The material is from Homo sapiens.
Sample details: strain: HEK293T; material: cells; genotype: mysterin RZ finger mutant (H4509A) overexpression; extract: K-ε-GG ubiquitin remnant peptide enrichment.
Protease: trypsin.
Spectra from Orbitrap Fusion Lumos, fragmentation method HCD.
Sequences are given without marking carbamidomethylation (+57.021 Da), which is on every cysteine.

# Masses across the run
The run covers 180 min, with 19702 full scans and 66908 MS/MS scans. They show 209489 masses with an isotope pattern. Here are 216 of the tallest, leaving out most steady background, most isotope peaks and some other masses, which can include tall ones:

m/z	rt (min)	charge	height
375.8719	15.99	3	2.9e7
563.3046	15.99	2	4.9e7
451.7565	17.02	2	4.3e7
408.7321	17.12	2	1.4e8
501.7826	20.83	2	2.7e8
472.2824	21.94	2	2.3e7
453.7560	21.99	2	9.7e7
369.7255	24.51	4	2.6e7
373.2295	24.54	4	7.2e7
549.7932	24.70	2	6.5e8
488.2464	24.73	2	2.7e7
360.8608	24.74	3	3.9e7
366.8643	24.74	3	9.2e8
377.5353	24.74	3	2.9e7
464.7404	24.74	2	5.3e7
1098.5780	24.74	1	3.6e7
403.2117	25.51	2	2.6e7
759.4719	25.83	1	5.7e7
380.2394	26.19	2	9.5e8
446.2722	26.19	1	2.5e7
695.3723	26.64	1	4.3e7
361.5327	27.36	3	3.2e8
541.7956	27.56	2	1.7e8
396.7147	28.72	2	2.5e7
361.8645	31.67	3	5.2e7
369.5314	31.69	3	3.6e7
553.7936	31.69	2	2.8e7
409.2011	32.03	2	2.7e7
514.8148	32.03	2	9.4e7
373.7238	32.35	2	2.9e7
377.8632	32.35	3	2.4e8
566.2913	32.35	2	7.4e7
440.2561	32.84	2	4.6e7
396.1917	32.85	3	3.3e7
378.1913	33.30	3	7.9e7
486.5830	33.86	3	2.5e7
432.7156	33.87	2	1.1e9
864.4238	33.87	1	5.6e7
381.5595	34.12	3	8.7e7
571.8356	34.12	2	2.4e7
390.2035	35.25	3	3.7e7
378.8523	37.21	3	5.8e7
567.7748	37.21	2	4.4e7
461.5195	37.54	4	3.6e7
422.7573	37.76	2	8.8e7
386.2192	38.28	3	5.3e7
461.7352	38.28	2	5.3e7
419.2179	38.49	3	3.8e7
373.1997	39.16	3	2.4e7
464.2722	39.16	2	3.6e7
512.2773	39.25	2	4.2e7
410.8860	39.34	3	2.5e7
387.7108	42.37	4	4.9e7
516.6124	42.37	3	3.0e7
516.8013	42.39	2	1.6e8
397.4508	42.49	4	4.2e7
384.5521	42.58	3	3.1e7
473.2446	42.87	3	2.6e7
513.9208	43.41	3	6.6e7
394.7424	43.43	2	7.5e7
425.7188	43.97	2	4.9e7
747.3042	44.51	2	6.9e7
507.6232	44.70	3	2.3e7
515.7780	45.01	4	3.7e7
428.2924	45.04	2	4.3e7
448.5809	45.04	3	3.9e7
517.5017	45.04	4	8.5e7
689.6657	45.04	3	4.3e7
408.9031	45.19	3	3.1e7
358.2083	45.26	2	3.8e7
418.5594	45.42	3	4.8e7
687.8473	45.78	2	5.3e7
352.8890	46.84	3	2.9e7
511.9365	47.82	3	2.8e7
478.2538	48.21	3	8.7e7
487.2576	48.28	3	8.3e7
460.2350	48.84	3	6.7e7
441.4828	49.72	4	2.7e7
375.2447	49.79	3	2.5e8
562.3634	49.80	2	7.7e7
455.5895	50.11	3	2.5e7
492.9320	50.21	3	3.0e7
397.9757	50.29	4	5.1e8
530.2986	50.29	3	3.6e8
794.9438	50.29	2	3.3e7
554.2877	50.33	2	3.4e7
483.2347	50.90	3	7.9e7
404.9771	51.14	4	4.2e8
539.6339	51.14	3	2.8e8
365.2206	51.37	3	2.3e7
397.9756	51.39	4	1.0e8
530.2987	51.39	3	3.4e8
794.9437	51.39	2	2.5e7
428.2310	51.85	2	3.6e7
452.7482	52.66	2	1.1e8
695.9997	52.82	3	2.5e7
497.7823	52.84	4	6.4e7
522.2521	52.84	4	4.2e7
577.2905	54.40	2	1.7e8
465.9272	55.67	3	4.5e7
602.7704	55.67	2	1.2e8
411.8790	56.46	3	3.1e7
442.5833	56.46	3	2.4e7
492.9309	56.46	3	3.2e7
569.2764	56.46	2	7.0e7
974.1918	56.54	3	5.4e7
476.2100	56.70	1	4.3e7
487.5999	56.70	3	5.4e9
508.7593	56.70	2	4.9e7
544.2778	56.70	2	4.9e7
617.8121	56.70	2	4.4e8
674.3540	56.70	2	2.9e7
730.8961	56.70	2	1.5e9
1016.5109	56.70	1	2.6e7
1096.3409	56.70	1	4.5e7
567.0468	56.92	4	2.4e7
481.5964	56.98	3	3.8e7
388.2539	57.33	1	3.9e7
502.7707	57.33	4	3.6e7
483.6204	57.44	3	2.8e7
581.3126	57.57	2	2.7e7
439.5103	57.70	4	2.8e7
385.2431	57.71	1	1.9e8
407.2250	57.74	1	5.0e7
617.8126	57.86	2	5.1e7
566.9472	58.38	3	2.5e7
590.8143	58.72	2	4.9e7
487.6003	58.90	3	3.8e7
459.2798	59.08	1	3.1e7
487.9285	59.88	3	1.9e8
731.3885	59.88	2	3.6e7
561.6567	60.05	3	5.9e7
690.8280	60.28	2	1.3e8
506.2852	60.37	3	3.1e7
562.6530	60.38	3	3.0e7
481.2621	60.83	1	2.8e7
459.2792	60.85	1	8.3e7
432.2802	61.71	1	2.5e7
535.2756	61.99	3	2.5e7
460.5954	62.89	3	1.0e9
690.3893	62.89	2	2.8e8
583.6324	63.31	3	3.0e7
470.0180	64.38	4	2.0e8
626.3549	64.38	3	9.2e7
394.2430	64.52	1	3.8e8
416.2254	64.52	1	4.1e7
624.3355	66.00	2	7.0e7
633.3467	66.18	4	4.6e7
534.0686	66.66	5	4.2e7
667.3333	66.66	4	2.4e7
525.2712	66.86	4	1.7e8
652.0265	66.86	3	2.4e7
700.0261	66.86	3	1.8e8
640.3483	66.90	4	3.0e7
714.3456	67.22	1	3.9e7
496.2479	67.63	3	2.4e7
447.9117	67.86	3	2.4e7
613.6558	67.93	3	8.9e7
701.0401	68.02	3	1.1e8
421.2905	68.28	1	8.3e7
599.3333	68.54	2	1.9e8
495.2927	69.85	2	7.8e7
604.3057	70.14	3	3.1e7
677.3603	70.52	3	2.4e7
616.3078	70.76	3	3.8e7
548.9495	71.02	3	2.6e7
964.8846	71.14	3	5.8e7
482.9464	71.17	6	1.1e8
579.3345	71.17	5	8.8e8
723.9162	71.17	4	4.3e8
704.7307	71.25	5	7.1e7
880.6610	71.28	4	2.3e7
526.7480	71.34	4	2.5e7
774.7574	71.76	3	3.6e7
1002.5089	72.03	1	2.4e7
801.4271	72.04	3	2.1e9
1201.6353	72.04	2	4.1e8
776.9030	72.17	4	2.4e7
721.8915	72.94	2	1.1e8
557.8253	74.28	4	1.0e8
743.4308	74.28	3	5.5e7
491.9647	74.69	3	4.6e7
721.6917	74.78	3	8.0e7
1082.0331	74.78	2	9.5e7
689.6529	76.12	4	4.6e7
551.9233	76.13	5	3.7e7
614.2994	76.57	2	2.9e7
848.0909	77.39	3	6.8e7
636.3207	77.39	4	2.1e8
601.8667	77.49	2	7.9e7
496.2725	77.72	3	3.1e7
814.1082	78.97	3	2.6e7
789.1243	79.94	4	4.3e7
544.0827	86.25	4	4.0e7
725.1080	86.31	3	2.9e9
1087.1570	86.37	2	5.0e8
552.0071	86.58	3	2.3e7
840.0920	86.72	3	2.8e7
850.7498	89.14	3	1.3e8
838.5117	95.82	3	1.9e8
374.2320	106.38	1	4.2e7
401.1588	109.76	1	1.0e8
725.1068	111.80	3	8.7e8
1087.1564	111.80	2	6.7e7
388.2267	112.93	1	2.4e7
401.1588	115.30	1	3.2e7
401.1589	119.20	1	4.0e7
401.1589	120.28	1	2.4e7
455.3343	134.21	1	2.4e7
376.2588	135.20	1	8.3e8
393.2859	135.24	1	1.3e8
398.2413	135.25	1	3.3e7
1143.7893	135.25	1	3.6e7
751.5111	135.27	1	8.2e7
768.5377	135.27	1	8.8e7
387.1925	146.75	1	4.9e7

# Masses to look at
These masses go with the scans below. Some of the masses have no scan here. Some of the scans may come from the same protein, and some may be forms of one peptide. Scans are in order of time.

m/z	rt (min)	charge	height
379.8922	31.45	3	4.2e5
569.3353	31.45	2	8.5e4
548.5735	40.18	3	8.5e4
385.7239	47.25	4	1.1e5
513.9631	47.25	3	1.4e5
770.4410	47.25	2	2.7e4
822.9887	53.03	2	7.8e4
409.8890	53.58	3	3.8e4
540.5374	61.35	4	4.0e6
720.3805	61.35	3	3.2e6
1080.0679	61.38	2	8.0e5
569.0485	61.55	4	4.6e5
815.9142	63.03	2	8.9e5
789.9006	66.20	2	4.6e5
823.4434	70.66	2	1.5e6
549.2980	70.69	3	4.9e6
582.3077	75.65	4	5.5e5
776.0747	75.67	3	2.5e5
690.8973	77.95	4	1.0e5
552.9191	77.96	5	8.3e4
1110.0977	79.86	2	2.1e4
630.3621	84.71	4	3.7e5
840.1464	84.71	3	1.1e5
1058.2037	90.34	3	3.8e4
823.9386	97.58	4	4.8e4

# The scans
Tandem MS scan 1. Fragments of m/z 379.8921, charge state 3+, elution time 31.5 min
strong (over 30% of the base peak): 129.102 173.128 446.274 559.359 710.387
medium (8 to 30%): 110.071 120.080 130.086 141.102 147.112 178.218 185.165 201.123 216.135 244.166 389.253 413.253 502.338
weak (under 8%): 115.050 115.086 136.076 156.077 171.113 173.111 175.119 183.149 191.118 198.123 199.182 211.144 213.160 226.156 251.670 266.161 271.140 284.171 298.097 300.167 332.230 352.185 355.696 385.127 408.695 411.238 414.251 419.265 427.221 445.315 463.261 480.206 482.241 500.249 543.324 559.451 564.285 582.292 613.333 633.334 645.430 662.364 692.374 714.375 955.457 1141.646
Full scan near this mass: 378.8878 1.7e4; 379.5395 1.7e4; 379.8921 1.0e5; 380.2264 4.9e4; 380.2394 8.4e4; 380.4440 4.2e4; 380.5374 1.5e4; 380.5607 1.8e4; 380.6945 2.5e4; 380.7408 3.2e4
First choice: VISKPISEHK
Probability: 95%
Annotation: 147.112 y1 | 284.171 y2 | 500.249 y4 | 613.333 y5 | 710.387 y6 | 355.696 y6 2+ | 463.261 y8 2+ | 213.160 b2 | 129.102 y1-H2O | 130.086 y1-NH3 | 266.161 y2-H2O | 482.241 y4-H2O | 692.374 y6-H2O | 185.165 a2 | 110.071 imm. H

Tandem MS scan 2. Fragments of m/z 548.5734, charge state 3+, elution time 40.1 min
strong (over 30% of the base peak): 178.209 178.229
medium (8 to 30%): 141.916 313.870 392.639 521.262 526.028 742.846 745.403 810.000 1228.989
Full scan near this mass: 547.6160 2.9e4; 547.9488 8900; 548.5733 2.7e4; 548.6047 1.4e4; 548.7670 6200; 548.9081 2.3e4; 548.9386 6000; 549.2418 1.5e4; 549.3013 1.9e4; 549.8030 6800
First choice: NSFCCTELNEEIK
Probability: 60%
Annotation: 745.403 y6

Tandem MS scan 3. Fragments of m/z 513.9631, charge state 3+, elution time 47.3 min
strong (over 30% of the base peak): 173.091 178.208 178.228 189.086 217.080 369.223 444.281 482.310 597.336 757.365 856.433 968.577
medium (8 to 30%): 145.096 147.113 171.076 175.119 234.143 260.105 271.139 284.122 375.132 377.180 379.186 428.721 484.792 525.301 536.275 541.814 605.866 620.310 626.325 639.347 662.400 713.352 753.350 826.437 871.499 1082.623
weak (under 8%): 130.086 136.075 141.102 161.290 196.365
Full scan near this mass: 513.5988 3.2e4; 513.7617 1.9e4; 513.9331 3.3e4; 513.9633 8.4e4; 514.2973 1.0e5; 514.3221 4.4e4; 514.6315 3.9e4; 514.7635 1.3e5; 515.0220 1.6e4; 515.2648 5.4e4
First choice: SELK(gg)PGELKPLSK
Probability: 90%
Could also be: SELKPGELK(gg)PLSK 10%
Annotation for the first candidate: 147.113 y1 | 234.143 y2 | 444.281 y4 | 968.577 y9 | 484.792 y9 2+ | 605.866 y10 2+ | 662.400 y11 2+ | 217.080 b2 | 597.336 b10 2+ | 130.086 y1-NH3 | 189.086 a2 | 284.122 int. PGE | 525.301 int. PGELK
Looks chimeric with: TAVCDIPPR (2+), giving 173.091 b2 | 175.119 y1 | 369.223 y3 | 482.310 y4 | 757.365 y6 | 856.433 y7

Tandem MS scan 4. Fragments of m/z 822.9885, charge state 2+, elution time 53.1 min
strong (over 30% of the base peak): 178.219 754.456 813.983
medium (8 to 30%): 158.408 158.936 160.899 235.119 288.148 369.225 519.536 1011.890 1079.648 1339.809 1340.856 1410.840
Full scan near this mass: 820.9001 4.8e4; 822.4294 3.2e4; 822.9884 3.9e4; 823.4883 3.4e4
First choice: HPALFKAIGVK(gg)PPR
Probability: 50%
Could also be: HPALFK(gg)AIGVKPPR 40%
Annotation for the first candidate: 369.225 y3 | 1079.648 y9 | 1339.809 y11 | 1410.840 y12 | 754.456 y13 2+ | 235.119 b2 | 288.148 b3-H2O | 813.983 precursor-H2O 2+

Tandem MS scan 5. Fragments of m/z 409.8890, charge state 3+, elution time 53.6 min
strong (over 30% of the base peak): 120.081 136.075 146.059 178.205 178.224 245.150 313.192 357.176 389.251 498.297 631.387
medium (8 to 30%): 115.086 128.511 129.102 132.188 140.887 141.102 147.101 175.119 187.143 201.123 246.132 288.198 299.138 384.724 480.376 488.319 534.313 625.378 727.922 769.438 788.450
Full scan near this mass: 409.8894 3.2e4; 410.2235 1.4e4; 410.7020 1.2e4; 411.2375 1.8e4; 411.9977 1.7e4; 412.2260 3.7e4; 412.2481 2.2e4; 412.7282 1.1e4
First choice: IYYYHVITR
Probability: 99%
Annotation: 175.119 y1 | 389.251 y3 | 488.319 y4 | 625.378 y5 | 313.192 y5 2+ | 136.075 imm. Y

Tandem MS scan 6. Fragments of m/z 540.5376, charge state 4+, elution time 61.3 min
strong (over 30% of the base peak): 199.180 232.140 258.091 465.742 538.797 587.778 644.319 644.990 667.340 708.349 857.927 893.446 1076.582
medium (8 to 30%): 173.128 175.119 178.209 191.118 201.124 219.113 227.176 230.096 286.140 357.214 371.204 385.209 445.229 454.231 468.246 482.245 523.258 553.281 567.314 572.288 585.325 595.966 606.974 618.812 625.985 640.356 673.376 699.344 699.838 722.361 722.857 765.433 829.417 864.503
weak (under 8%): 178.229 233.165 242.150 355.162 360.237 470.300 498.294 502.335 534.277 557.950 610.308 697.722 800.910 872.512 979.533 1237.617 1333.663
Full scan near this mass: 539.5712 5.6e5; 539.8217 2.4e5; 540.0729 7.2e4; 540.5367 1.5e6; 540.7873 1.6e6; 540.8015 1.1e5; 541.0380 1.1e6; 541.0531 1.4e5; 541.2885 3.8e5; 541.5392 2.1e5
First choice: LGDVISIQPCPDVK(gg)YGKR
Probability: 85%
Could also be: LGDVISIQPCPDVKYGK(gg)R 15%
Annotation for the first candidate: 175.119 y1 | 360.237 y3 | 765.433 y5 | 864.503 y6 | 979.533 y7 | 1076.582 y8 | 538.797 y8 2+ | 618.812 y9 2+ | 1333.663 y10 | 667.340 y10 2+ | 445.229 y10 3+ | 286.140 b3 | 385.209 b4 | 498.294 b5 | 585.325 b6 | 722.361 y11-H2O 2+ | 722.857 y11-NH3 2+ | 567.314 b6-H2O | 357.214 a4 | 470.300 a5

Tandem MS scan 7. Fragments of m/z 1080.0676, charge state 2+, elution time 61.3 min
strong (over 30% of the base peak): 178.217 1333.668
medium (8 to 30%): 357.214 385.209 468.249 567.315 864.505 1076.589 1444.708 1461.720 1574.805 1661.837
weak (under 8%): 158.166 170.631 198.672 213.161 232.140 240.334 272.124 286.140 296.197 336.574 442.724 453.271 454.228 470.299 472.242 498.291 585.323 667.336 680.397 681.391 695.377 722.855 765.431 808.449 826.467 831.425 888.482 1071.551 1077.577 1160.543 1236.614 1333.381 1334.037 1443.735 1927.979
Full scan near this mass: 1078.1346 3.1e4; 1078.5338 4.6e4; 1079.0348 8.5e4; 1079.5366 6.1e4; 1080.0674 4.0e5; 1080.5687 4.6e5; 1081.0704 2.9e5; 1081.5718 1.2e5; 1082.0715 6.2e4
The same neutral mass as scan 6, at another charge and at about the same time. A modification may sit on another residue here, which would move the fragments between the two sites. Recurring here: that scan's b4, b5, b6, y5, y6, y8, y10 and y10 2+.
First choice: LGDVISIQPCPDVKYGK(gg)R
Probability: 60%
Could also be: LGDVISIQPCPDVK(gg)YGKR 35%
Annotation for the first candidate: 765.431 y5 | 864.505 y6 | 1076.589 y8 | 1236.614 y9 | 1333.668 y10 | 667.336 y10 2+ | 1461.720 y11 | 1574.805 y12 | 1661.837 y13 | 831.425 y13 2+ | 286.140 b3 | 385.209 b4 | 498.291 b5 | 585.323 b6 | 826.467 b8 | 1444.708 y11-NH3 | 722.855 y11-NH3 2+ | 567.315 b6-H2O | 680.397 b7-H2O | 808.449 b8-H2O | 357.214 a4 | 470.299 a5 | 1071.551 precursor-NH3 2+ | 213.161 int. VI | 272.124 int. GDV

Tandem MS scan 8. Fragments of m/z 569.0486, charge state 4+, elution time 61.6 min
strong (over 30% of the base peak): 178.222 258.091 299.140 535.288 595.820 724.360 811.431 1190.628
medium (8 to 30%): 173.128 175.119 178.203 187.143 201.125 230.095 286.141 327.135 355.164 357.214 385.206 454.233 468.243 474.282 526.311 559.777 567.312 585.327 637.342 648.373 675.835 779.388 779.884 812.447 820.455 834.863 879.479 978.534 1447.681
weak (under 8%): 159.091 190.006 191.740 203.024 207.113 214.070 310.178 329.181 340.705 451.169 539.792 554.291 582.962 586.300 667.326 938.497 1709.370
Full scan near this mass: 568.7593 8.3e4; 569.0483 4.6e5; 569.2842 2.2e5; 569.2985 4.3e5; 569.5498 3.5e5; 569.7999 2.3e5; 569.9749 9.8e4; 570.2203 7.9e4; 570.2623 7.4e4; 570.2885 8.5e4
Against scan 6, this peptide measures about 114.04 Da heavier. Shared peaks include scan 6's b3, b4, b6 and y1. Moved by the same mass, divided by the ion's charge: that scan's y3 to 474.282, y5 to 879.479, y8 to 1190.628, y8 2+ to 595.820, y9 2+ to 675.835.
First choice: LGDVISIQPCPDVK(gg)YGK(gg)R
Probability: 90%
Annotation: 175.119 y1 | 474.282 y3 | 637.342 y4 | 879.479 y5 | 1190.628 y8 | 595.820 y8 2+ | 675.835 y9 2+ | 724.360 y10 2+ | 286.141 b3 | 385.206 b4 | 585.327 b6 | 667.326 y9-NH3 2+ | 779.388 y11-H2O 2+ | 779.884 y11-NH3 2+ | 567.312 b6-H2O | 357.214 a4 | 173.128 int. IS-CO | 201.125 int. IS | 230.095 int. PC-CO | 258.091 int. PC | 329.181 int. SIQ | 554.291 int. PDVK(gg)

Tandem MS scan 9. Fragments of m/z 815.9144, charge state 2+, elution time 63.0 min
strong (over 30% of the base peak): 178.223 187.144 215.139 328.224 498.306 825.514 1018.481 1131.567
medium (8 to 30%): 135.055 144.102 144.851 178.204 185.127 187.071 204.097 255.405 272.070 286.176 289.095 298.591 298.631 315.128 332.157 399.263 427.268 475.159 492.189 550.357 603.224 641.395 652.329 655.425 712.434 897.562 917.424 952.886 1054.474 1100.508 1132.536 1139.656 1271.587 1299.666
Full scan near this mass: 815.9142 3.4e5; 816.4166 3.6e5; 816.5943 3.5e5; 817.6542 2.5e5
First choice: TLLAK(gg)AIANECQAN
Probability: 99%
Annotation: 204.097 y2 | 332.157 y3 | 492.189 y4 | 215.139 b2 | 328.224 b3 | 399.263 b4 | 641.395 b5 | 712.434 b6 | 825.514 b7 | 1139.656 b10 | 1299.666 b11 | 187.071 y2-NH3 | 315.128 y3-NH3 | 475.159 y4-NH3 | 603.224 y5-H2O | 187.144 a2 | 185.127 int. LA | 289.095 int. CQ | 427.268 int. LAK(gg) | 498.306 int. LAK(gg)A

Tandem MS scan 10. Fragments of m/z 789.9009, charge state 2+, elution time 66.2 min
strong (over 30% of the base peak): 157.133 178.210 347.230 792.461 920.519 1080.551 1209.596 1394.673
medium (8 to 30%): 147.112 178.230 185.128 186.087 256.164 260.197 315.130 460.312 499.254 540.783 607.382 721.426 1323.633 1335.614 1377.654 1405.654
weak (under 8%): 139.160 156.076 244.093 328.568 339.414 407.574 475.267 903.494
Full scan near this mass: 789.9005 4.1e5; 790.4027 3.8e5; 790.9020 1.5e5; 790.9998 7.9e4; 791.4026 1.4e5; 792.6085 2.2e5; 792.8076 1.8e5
First choice: AIANECQANFISIK
Probability: 99%
Annotation: 147.112 y1 | 260.197 y2 | 347.230 y3 | 460.312 y4 | 607.382 y5 | 721.426 y6 | 792.461 y7 | 920.519 y8 | 1080.551 y9 | 540.783 y9 2+ | 1209.596 y10 | 1323.633 y11 | 1394.673 y12 | 185.128 b2 | 256.164 b3 | 499.254 b5 | 903.494 y8-NH3 | 1377.654 y12-NH3 | 157.133 a2 | 186.087 int. AN | 244.093 int. NE | 315.130 int. ANE

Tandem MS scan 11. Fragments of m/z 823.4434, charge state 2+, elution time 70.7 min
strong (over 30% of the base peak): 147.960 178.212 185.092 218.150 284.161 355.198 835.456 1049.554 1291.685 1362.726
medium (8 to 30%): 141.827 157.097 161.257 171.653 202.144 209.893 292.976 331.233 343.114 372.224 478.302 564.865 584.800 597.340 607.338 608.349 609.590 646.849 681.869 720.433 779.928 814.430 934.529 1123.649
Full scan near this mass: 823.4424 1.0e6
First choice: SPVAK(gg)DVDLEFLAK
Probability: 99%
Annotation: 218.150 y2 | 331.233 y3 | 478.302 y4 | 607.338 y5 | 720.433 y6 | 835.456 y7 | 934.529 y8 | 1049.554 y9 | 1291.685 y10 | 1362.726 y11 | 681.869 y11 2+ | 779.928 y13 2+ | 185.092 b2 | 284.161 b3 | 355.198 b4 | 597.340 b5 | 584.800 b10 2+ | 157.097 a2 | 814.430 precursor-H2O 2+

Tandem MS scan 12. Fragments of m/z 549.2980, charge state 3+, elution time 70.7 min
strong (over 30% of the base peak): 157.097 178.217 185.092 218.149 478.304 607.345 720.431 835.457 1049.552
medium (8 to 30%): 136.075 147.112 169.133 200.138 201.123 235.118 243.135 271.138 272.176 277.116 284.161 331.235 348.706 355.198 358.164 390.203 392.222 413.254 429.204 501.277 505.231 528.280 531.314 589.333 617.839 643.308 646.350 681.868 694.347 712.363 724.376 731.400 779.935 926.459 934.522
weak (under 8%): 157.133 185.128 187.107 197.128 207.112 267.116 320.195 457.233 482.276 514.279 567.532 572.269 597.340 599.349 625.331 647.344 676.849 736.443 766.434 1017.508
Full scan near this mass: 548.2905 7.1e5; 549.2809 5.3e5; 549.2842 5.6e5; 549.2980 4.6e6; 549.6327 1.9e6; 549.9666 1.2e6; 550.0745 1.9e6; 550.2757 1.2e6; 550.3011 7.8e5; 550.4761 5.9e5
Same neutral mass as scan 11, at another charge and at about the same time. Recurring here: that scan's y4, y5, y6, y7, y8, y9, y11 2+ and y13 2+.
First choice: SPVAK(gg)DVDLEFLAK
Probability: 99%
Annotation: 147.112 y1 | 218.149 y2 | 331.235 y3 | 478.304 y4 | 607.345 y5 | 720.431 y6 | 835.457 y7 | 934.522 y8 | 1049.552 y9 | 646.350 y10 2+ | 681.868 y11 2+ | 731.400 y12 2+ | 779.935 y13 2+ | 185.092 b2 | 284.161 b3 | 355.198 b4 | 597.340 b5 | 712.363 b6 | 926.459 b8 | 200.138 y2-H2O | 201.123 y2-NH3 | 589.333 y5-H2O | 694.347 b6-H2O | 157.097 a2 | 157.133 int. LA-CO | 169.133 int. PV-CO | 185.128 int. LA | 197.128 int. PV | 243.135 int. LE | 358.164 int. DLE | 390.203 int. LEF | 413.254 int. VAK(gg) | 457.233 int. VDLE | 505.231 int. DLEF | 528.280 int. VAK(gg)D | 572.269 int. K(gg)DVD | 625.331 int. PVAK(gg)D

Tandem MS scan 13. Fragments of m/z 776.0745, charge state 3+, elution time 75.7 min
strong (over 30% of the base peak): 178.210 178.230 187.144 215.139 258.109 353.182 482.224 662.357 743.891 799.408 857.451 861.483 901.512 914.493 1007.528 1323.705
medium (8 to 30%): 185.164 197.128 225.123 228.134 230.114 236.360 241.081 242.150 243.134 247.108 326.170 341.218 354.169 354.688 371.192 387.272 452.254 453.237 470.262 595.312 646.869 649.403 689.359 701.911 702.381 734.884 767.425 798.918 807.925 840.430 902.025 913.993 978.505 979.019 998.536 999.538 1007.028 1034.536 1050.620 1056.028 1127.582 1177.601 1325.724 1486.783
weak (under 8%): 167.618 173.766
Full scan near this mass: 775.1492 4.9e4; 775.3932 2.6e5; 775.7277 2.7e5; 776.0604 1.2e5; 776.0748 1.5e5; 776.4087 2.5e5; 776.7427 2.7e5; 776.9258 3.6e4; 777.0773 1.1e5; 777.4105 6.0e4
First choice: ELQELVQYPVEHPDK(gg)FLK
Probability: 90%
Could also be: ELQELVQYPVEHPDKFLK(gg) 5%
Annotation for the first candidate: 649.403 y4 | 861.483 y6 | 998.536 y7 | 1127.582 y8 | 1323.705 y10 | 662.357 y10 2+ | 743.891 y11 2+ | 857.451 y13 2+ | 913.993 y14 2+ | 243.134 b2 | 371.192 b3 | 734.884 y11-H2O 2+ | 798.918 y12-H2O 2+ | 799.408 y12-NH3 2+ | 225.123 b2-H2O | 353.182 b3-H2O | 354.169 b3-NH3 | 482.224 b4-H2O | 595.312 b5-H2O | 215.139 a2 | 197.128 int. PV | 228.134 int. VQ | 230.114 int. QE-CO | 242.150 int. LQ | 258.109 int. QE | 326.170 int. PVE | 341.218 int. LVQ | 470.262 int. QELV | 914.493 y14 2+ isotope | 999.538 y7 isotope

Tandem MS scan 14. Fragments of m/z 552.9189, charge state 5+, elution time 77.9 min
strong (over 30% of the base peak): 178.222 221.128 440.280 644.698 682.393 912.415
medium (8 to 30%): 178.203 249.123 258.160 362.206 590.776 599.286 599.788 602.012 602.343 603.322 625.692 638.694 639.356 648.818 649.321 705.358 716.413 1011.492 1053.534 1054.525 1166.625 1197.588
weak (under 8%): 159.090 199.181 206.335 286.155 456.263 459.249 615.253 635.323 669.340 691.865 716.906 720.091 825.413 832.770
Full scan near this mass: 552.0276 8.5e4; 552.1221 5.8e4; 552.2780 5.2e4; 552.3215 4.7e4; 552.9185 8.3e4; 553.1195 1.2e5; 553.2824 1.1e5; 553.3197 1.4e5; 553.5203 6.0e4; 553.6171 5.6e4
First choice: K(gg)NVFIIGATNRPDIIDPAILRPGR
Probability: 90%
Annotation: 440.280 y8 2+ | 716.906 y13 2+ | 602.012 y16 3+ | 625.692 y17 3+ | 644.698 y18 3+ | 682.393 y19 3+ | 720.091 y20 3+ | 456.263 b3 | 603.322 b4 | 716.413 b5 | 602.343 y16 3+ isotope

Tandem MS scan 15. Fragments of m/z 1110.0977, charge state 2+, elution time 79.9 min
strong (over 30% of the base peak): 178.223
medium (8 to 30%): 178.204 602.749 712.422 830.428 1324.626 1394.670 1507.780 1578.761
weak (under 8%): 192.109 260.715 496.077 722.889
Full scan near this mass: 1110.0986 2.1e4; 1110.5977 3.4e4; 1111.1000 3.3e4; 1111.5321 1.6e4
First choice: TLLAK(gg)AIANECQANFISIK
Probability: 60%
Annotation: 1394.670 y12 | 1507.780 y13 | 712.422 b6

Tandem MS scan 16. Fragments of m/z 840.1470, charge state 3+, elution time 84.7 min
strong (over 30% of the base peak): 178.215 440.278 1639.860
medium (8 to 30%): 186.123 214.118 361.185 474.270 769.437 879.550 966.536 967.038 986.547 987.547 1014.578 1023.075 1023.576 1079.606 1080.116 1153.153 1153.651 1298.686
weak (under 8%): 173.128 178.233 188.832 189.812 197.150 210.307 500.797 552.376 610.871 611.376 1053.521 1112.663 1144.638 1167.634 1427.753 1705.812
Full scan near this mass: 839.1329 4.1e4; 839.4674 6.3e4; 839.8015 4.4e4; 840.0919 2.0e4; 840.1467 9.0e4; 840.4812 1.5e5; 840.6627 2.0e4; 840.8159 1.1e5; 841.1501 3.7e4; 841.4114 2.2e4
Relative to scan 14, this peptide measures about 242.14 Da lighter. Recurring here: scan 14's y8 2+. Moved by the same mass: scan 14's b3 to 214.118 (b2 here), b4 to 361.185 (b3 here), b5 to 474.270 (b4 here).
First choice: NVFIIGATNRPDIIDPAILRPGR
Probability: 90%
Annotation: 879.550 y8 | 440.278 y8 2+ | 610.871 y11 2+ | 966.536 y18 2+ | 1023.075 y19 2+ | 1079.606 y20 2+ | 1153.153 y21 2+ | 214.118 b2 | 361.185 b3 | 474.270 b4 | 1298.686 b12 | 1639.860 b15 | 1014.578 y19-NH3 2+ | 1144.638 y21-NH3 2+ | 186.123 a2 | 611.376 y11 2+ isotope | 967.038 y18 2+ isotope | 1023.576 y19 2+ isotope | 1080.116 y20 2+ isotope | 1153.651 y21 2+ isotope

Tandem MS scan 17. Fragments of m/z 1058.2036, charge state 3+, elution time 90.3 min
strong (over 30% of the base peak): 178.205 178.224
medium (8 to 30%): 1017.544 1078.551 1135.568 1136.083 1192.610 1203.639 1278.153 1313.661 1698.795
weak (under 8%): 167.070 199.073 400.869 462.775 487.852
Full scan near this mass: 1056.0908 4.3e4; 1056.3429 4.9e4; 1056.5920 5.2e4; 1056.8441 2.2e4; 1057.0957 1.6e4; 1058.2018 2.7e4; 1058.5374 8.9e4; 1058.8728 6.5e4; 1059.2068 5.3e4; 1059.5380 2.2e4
First choice: SSVCLATALNPIEQDQK(gg)WQSITENVVK
Probability: 55%
Annotation: 1017.544 y9 | 1203.639 y10 | 1078.551 y17 2+ | 1135.568 y18 2+ | 1278.153 y21 2+ | 1313.661 y22 2+

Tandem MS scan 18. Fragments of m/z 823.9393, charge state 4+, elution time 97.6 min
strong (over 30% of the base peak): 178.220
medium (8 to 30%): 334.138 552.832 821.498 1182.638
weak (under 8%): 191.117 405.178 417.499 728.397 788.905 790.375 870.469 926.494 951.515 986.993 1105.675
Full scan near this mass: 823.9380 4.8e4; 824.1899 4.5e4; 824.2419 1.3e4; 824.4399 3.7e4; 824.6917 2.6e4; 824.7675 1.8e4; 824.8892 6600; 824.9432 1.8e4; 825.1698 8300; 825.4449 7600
First choice: FADALGLELAQVK(gg)VFNAGDDPSVPLHVLSR
Probability: 60%
Annotation: 821.498 y7 | 552.832 y10 2+ | 788.905 y15 2+ | 334.138 b3 | 405.178 b4 | 951.515 b17 2+ | 191.117 a2

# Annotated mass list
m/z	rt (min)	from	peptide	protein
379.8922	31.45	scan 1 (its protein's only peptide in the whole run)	VISKPISEHK	ME2 (rests on one peptide)
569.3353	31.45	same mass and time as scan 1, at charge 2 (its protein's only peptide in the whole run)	VISKPISEHK	ME2 (rests on one peptide)
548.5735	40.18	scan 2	NSFCCTELNEEIK (uncertain)	SETD2, if the peptide is right
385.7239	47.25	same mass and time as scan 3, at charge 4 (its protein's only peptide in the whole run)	SELK(gg)PGELKPLSK (site uncertain)	SPRY2 (rests on one peptide)
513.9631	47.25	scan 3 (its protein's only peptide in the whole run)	SELK(gg)PGELKPLSK (site uncertain)	SPRY2 (rests on one peptide)
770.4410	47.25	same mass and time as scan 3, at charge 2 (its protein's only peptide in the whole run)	SELK(gg)PGELKPLSK (site uncertain)	SPRY2 (rests on one peptide)
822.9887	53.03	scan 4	HPALFKAIGVK(gg)PPR (site uncertain)	VCP
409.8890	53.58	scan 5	IYYYHVITR	SETD2
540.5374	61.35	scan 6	LGDVISIQPCPDVK(gg)YGKR (site uncertain)	VCP
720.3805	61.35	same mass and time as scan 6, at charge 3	LGDVISIQPCPDVK(gg)YGKR (site uncertain)	VCP
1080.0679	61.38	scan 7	LGDVISIQPCPDVKYGK(gg)R (site uncertain)	VCP
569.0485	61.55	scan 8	LGDVISIQPCPDVK(gg)YGK(gg)R	VCP
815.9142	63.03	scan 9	TLLAK(gg)AIANECQAN	VCP
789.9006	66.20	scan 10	AIANECQANFISIK	VCP
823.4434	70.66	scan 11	SPVAK(gg)DVDLEFLAK	VCP
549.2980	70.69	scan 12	SPVAK(gg)DVDLEFLAK	VCP
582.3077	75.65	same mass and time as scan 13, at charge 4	ELQELVQYPVEHPDK(gg)FLK (site uncertain)	VCP
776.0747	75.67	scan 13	ELQELVQYPVEHPDK(gg)FLK (site uncertain)	VCP
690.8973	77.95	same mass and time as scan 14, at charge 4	K(gg)NVFIIGATNRPDIIDPAILRPGR	VCP
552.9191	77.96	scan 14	K(gg)NVFIIGATNRPDIIDPAILRPGR	VCP
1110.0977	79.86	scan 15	TLLAK(gg)AIANECQANFISIK (uncertain)	VCP, if the peptide is right
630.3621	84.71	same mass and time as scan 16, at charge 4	NVFIIGATNRPDIIDPAILRPGR	VCP
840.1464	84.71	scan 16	NVFIIGATNRPDIIDPAILRPGR	VCP
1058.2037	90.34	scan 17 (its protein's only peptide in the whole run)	SSVCLATALNPIEQDQK(gg)WQSITENVVK (uncertain)	SMG1, if the peptide is right (rests on one peptide)
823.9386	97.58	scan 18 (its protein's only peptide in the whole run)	FADALGLELAQVK(gg)VFNAGDDPSVPLHVLSR (uncertain)	PPP1R3D, if the peptide is right (rests on one peptide)

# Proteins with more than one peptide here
- Scans 4, 6, 7, 8, 9, 10, 11, 12, 13, 14 and 16: 8 peptides of Transitional endoplasmic reticulum ATPase (VCP, P55072). These scans cover residues 96-113, 226-239, 488-505, 525-543, 615-638 and 664-677 of its 806 residues. Scan 15 may belong here too.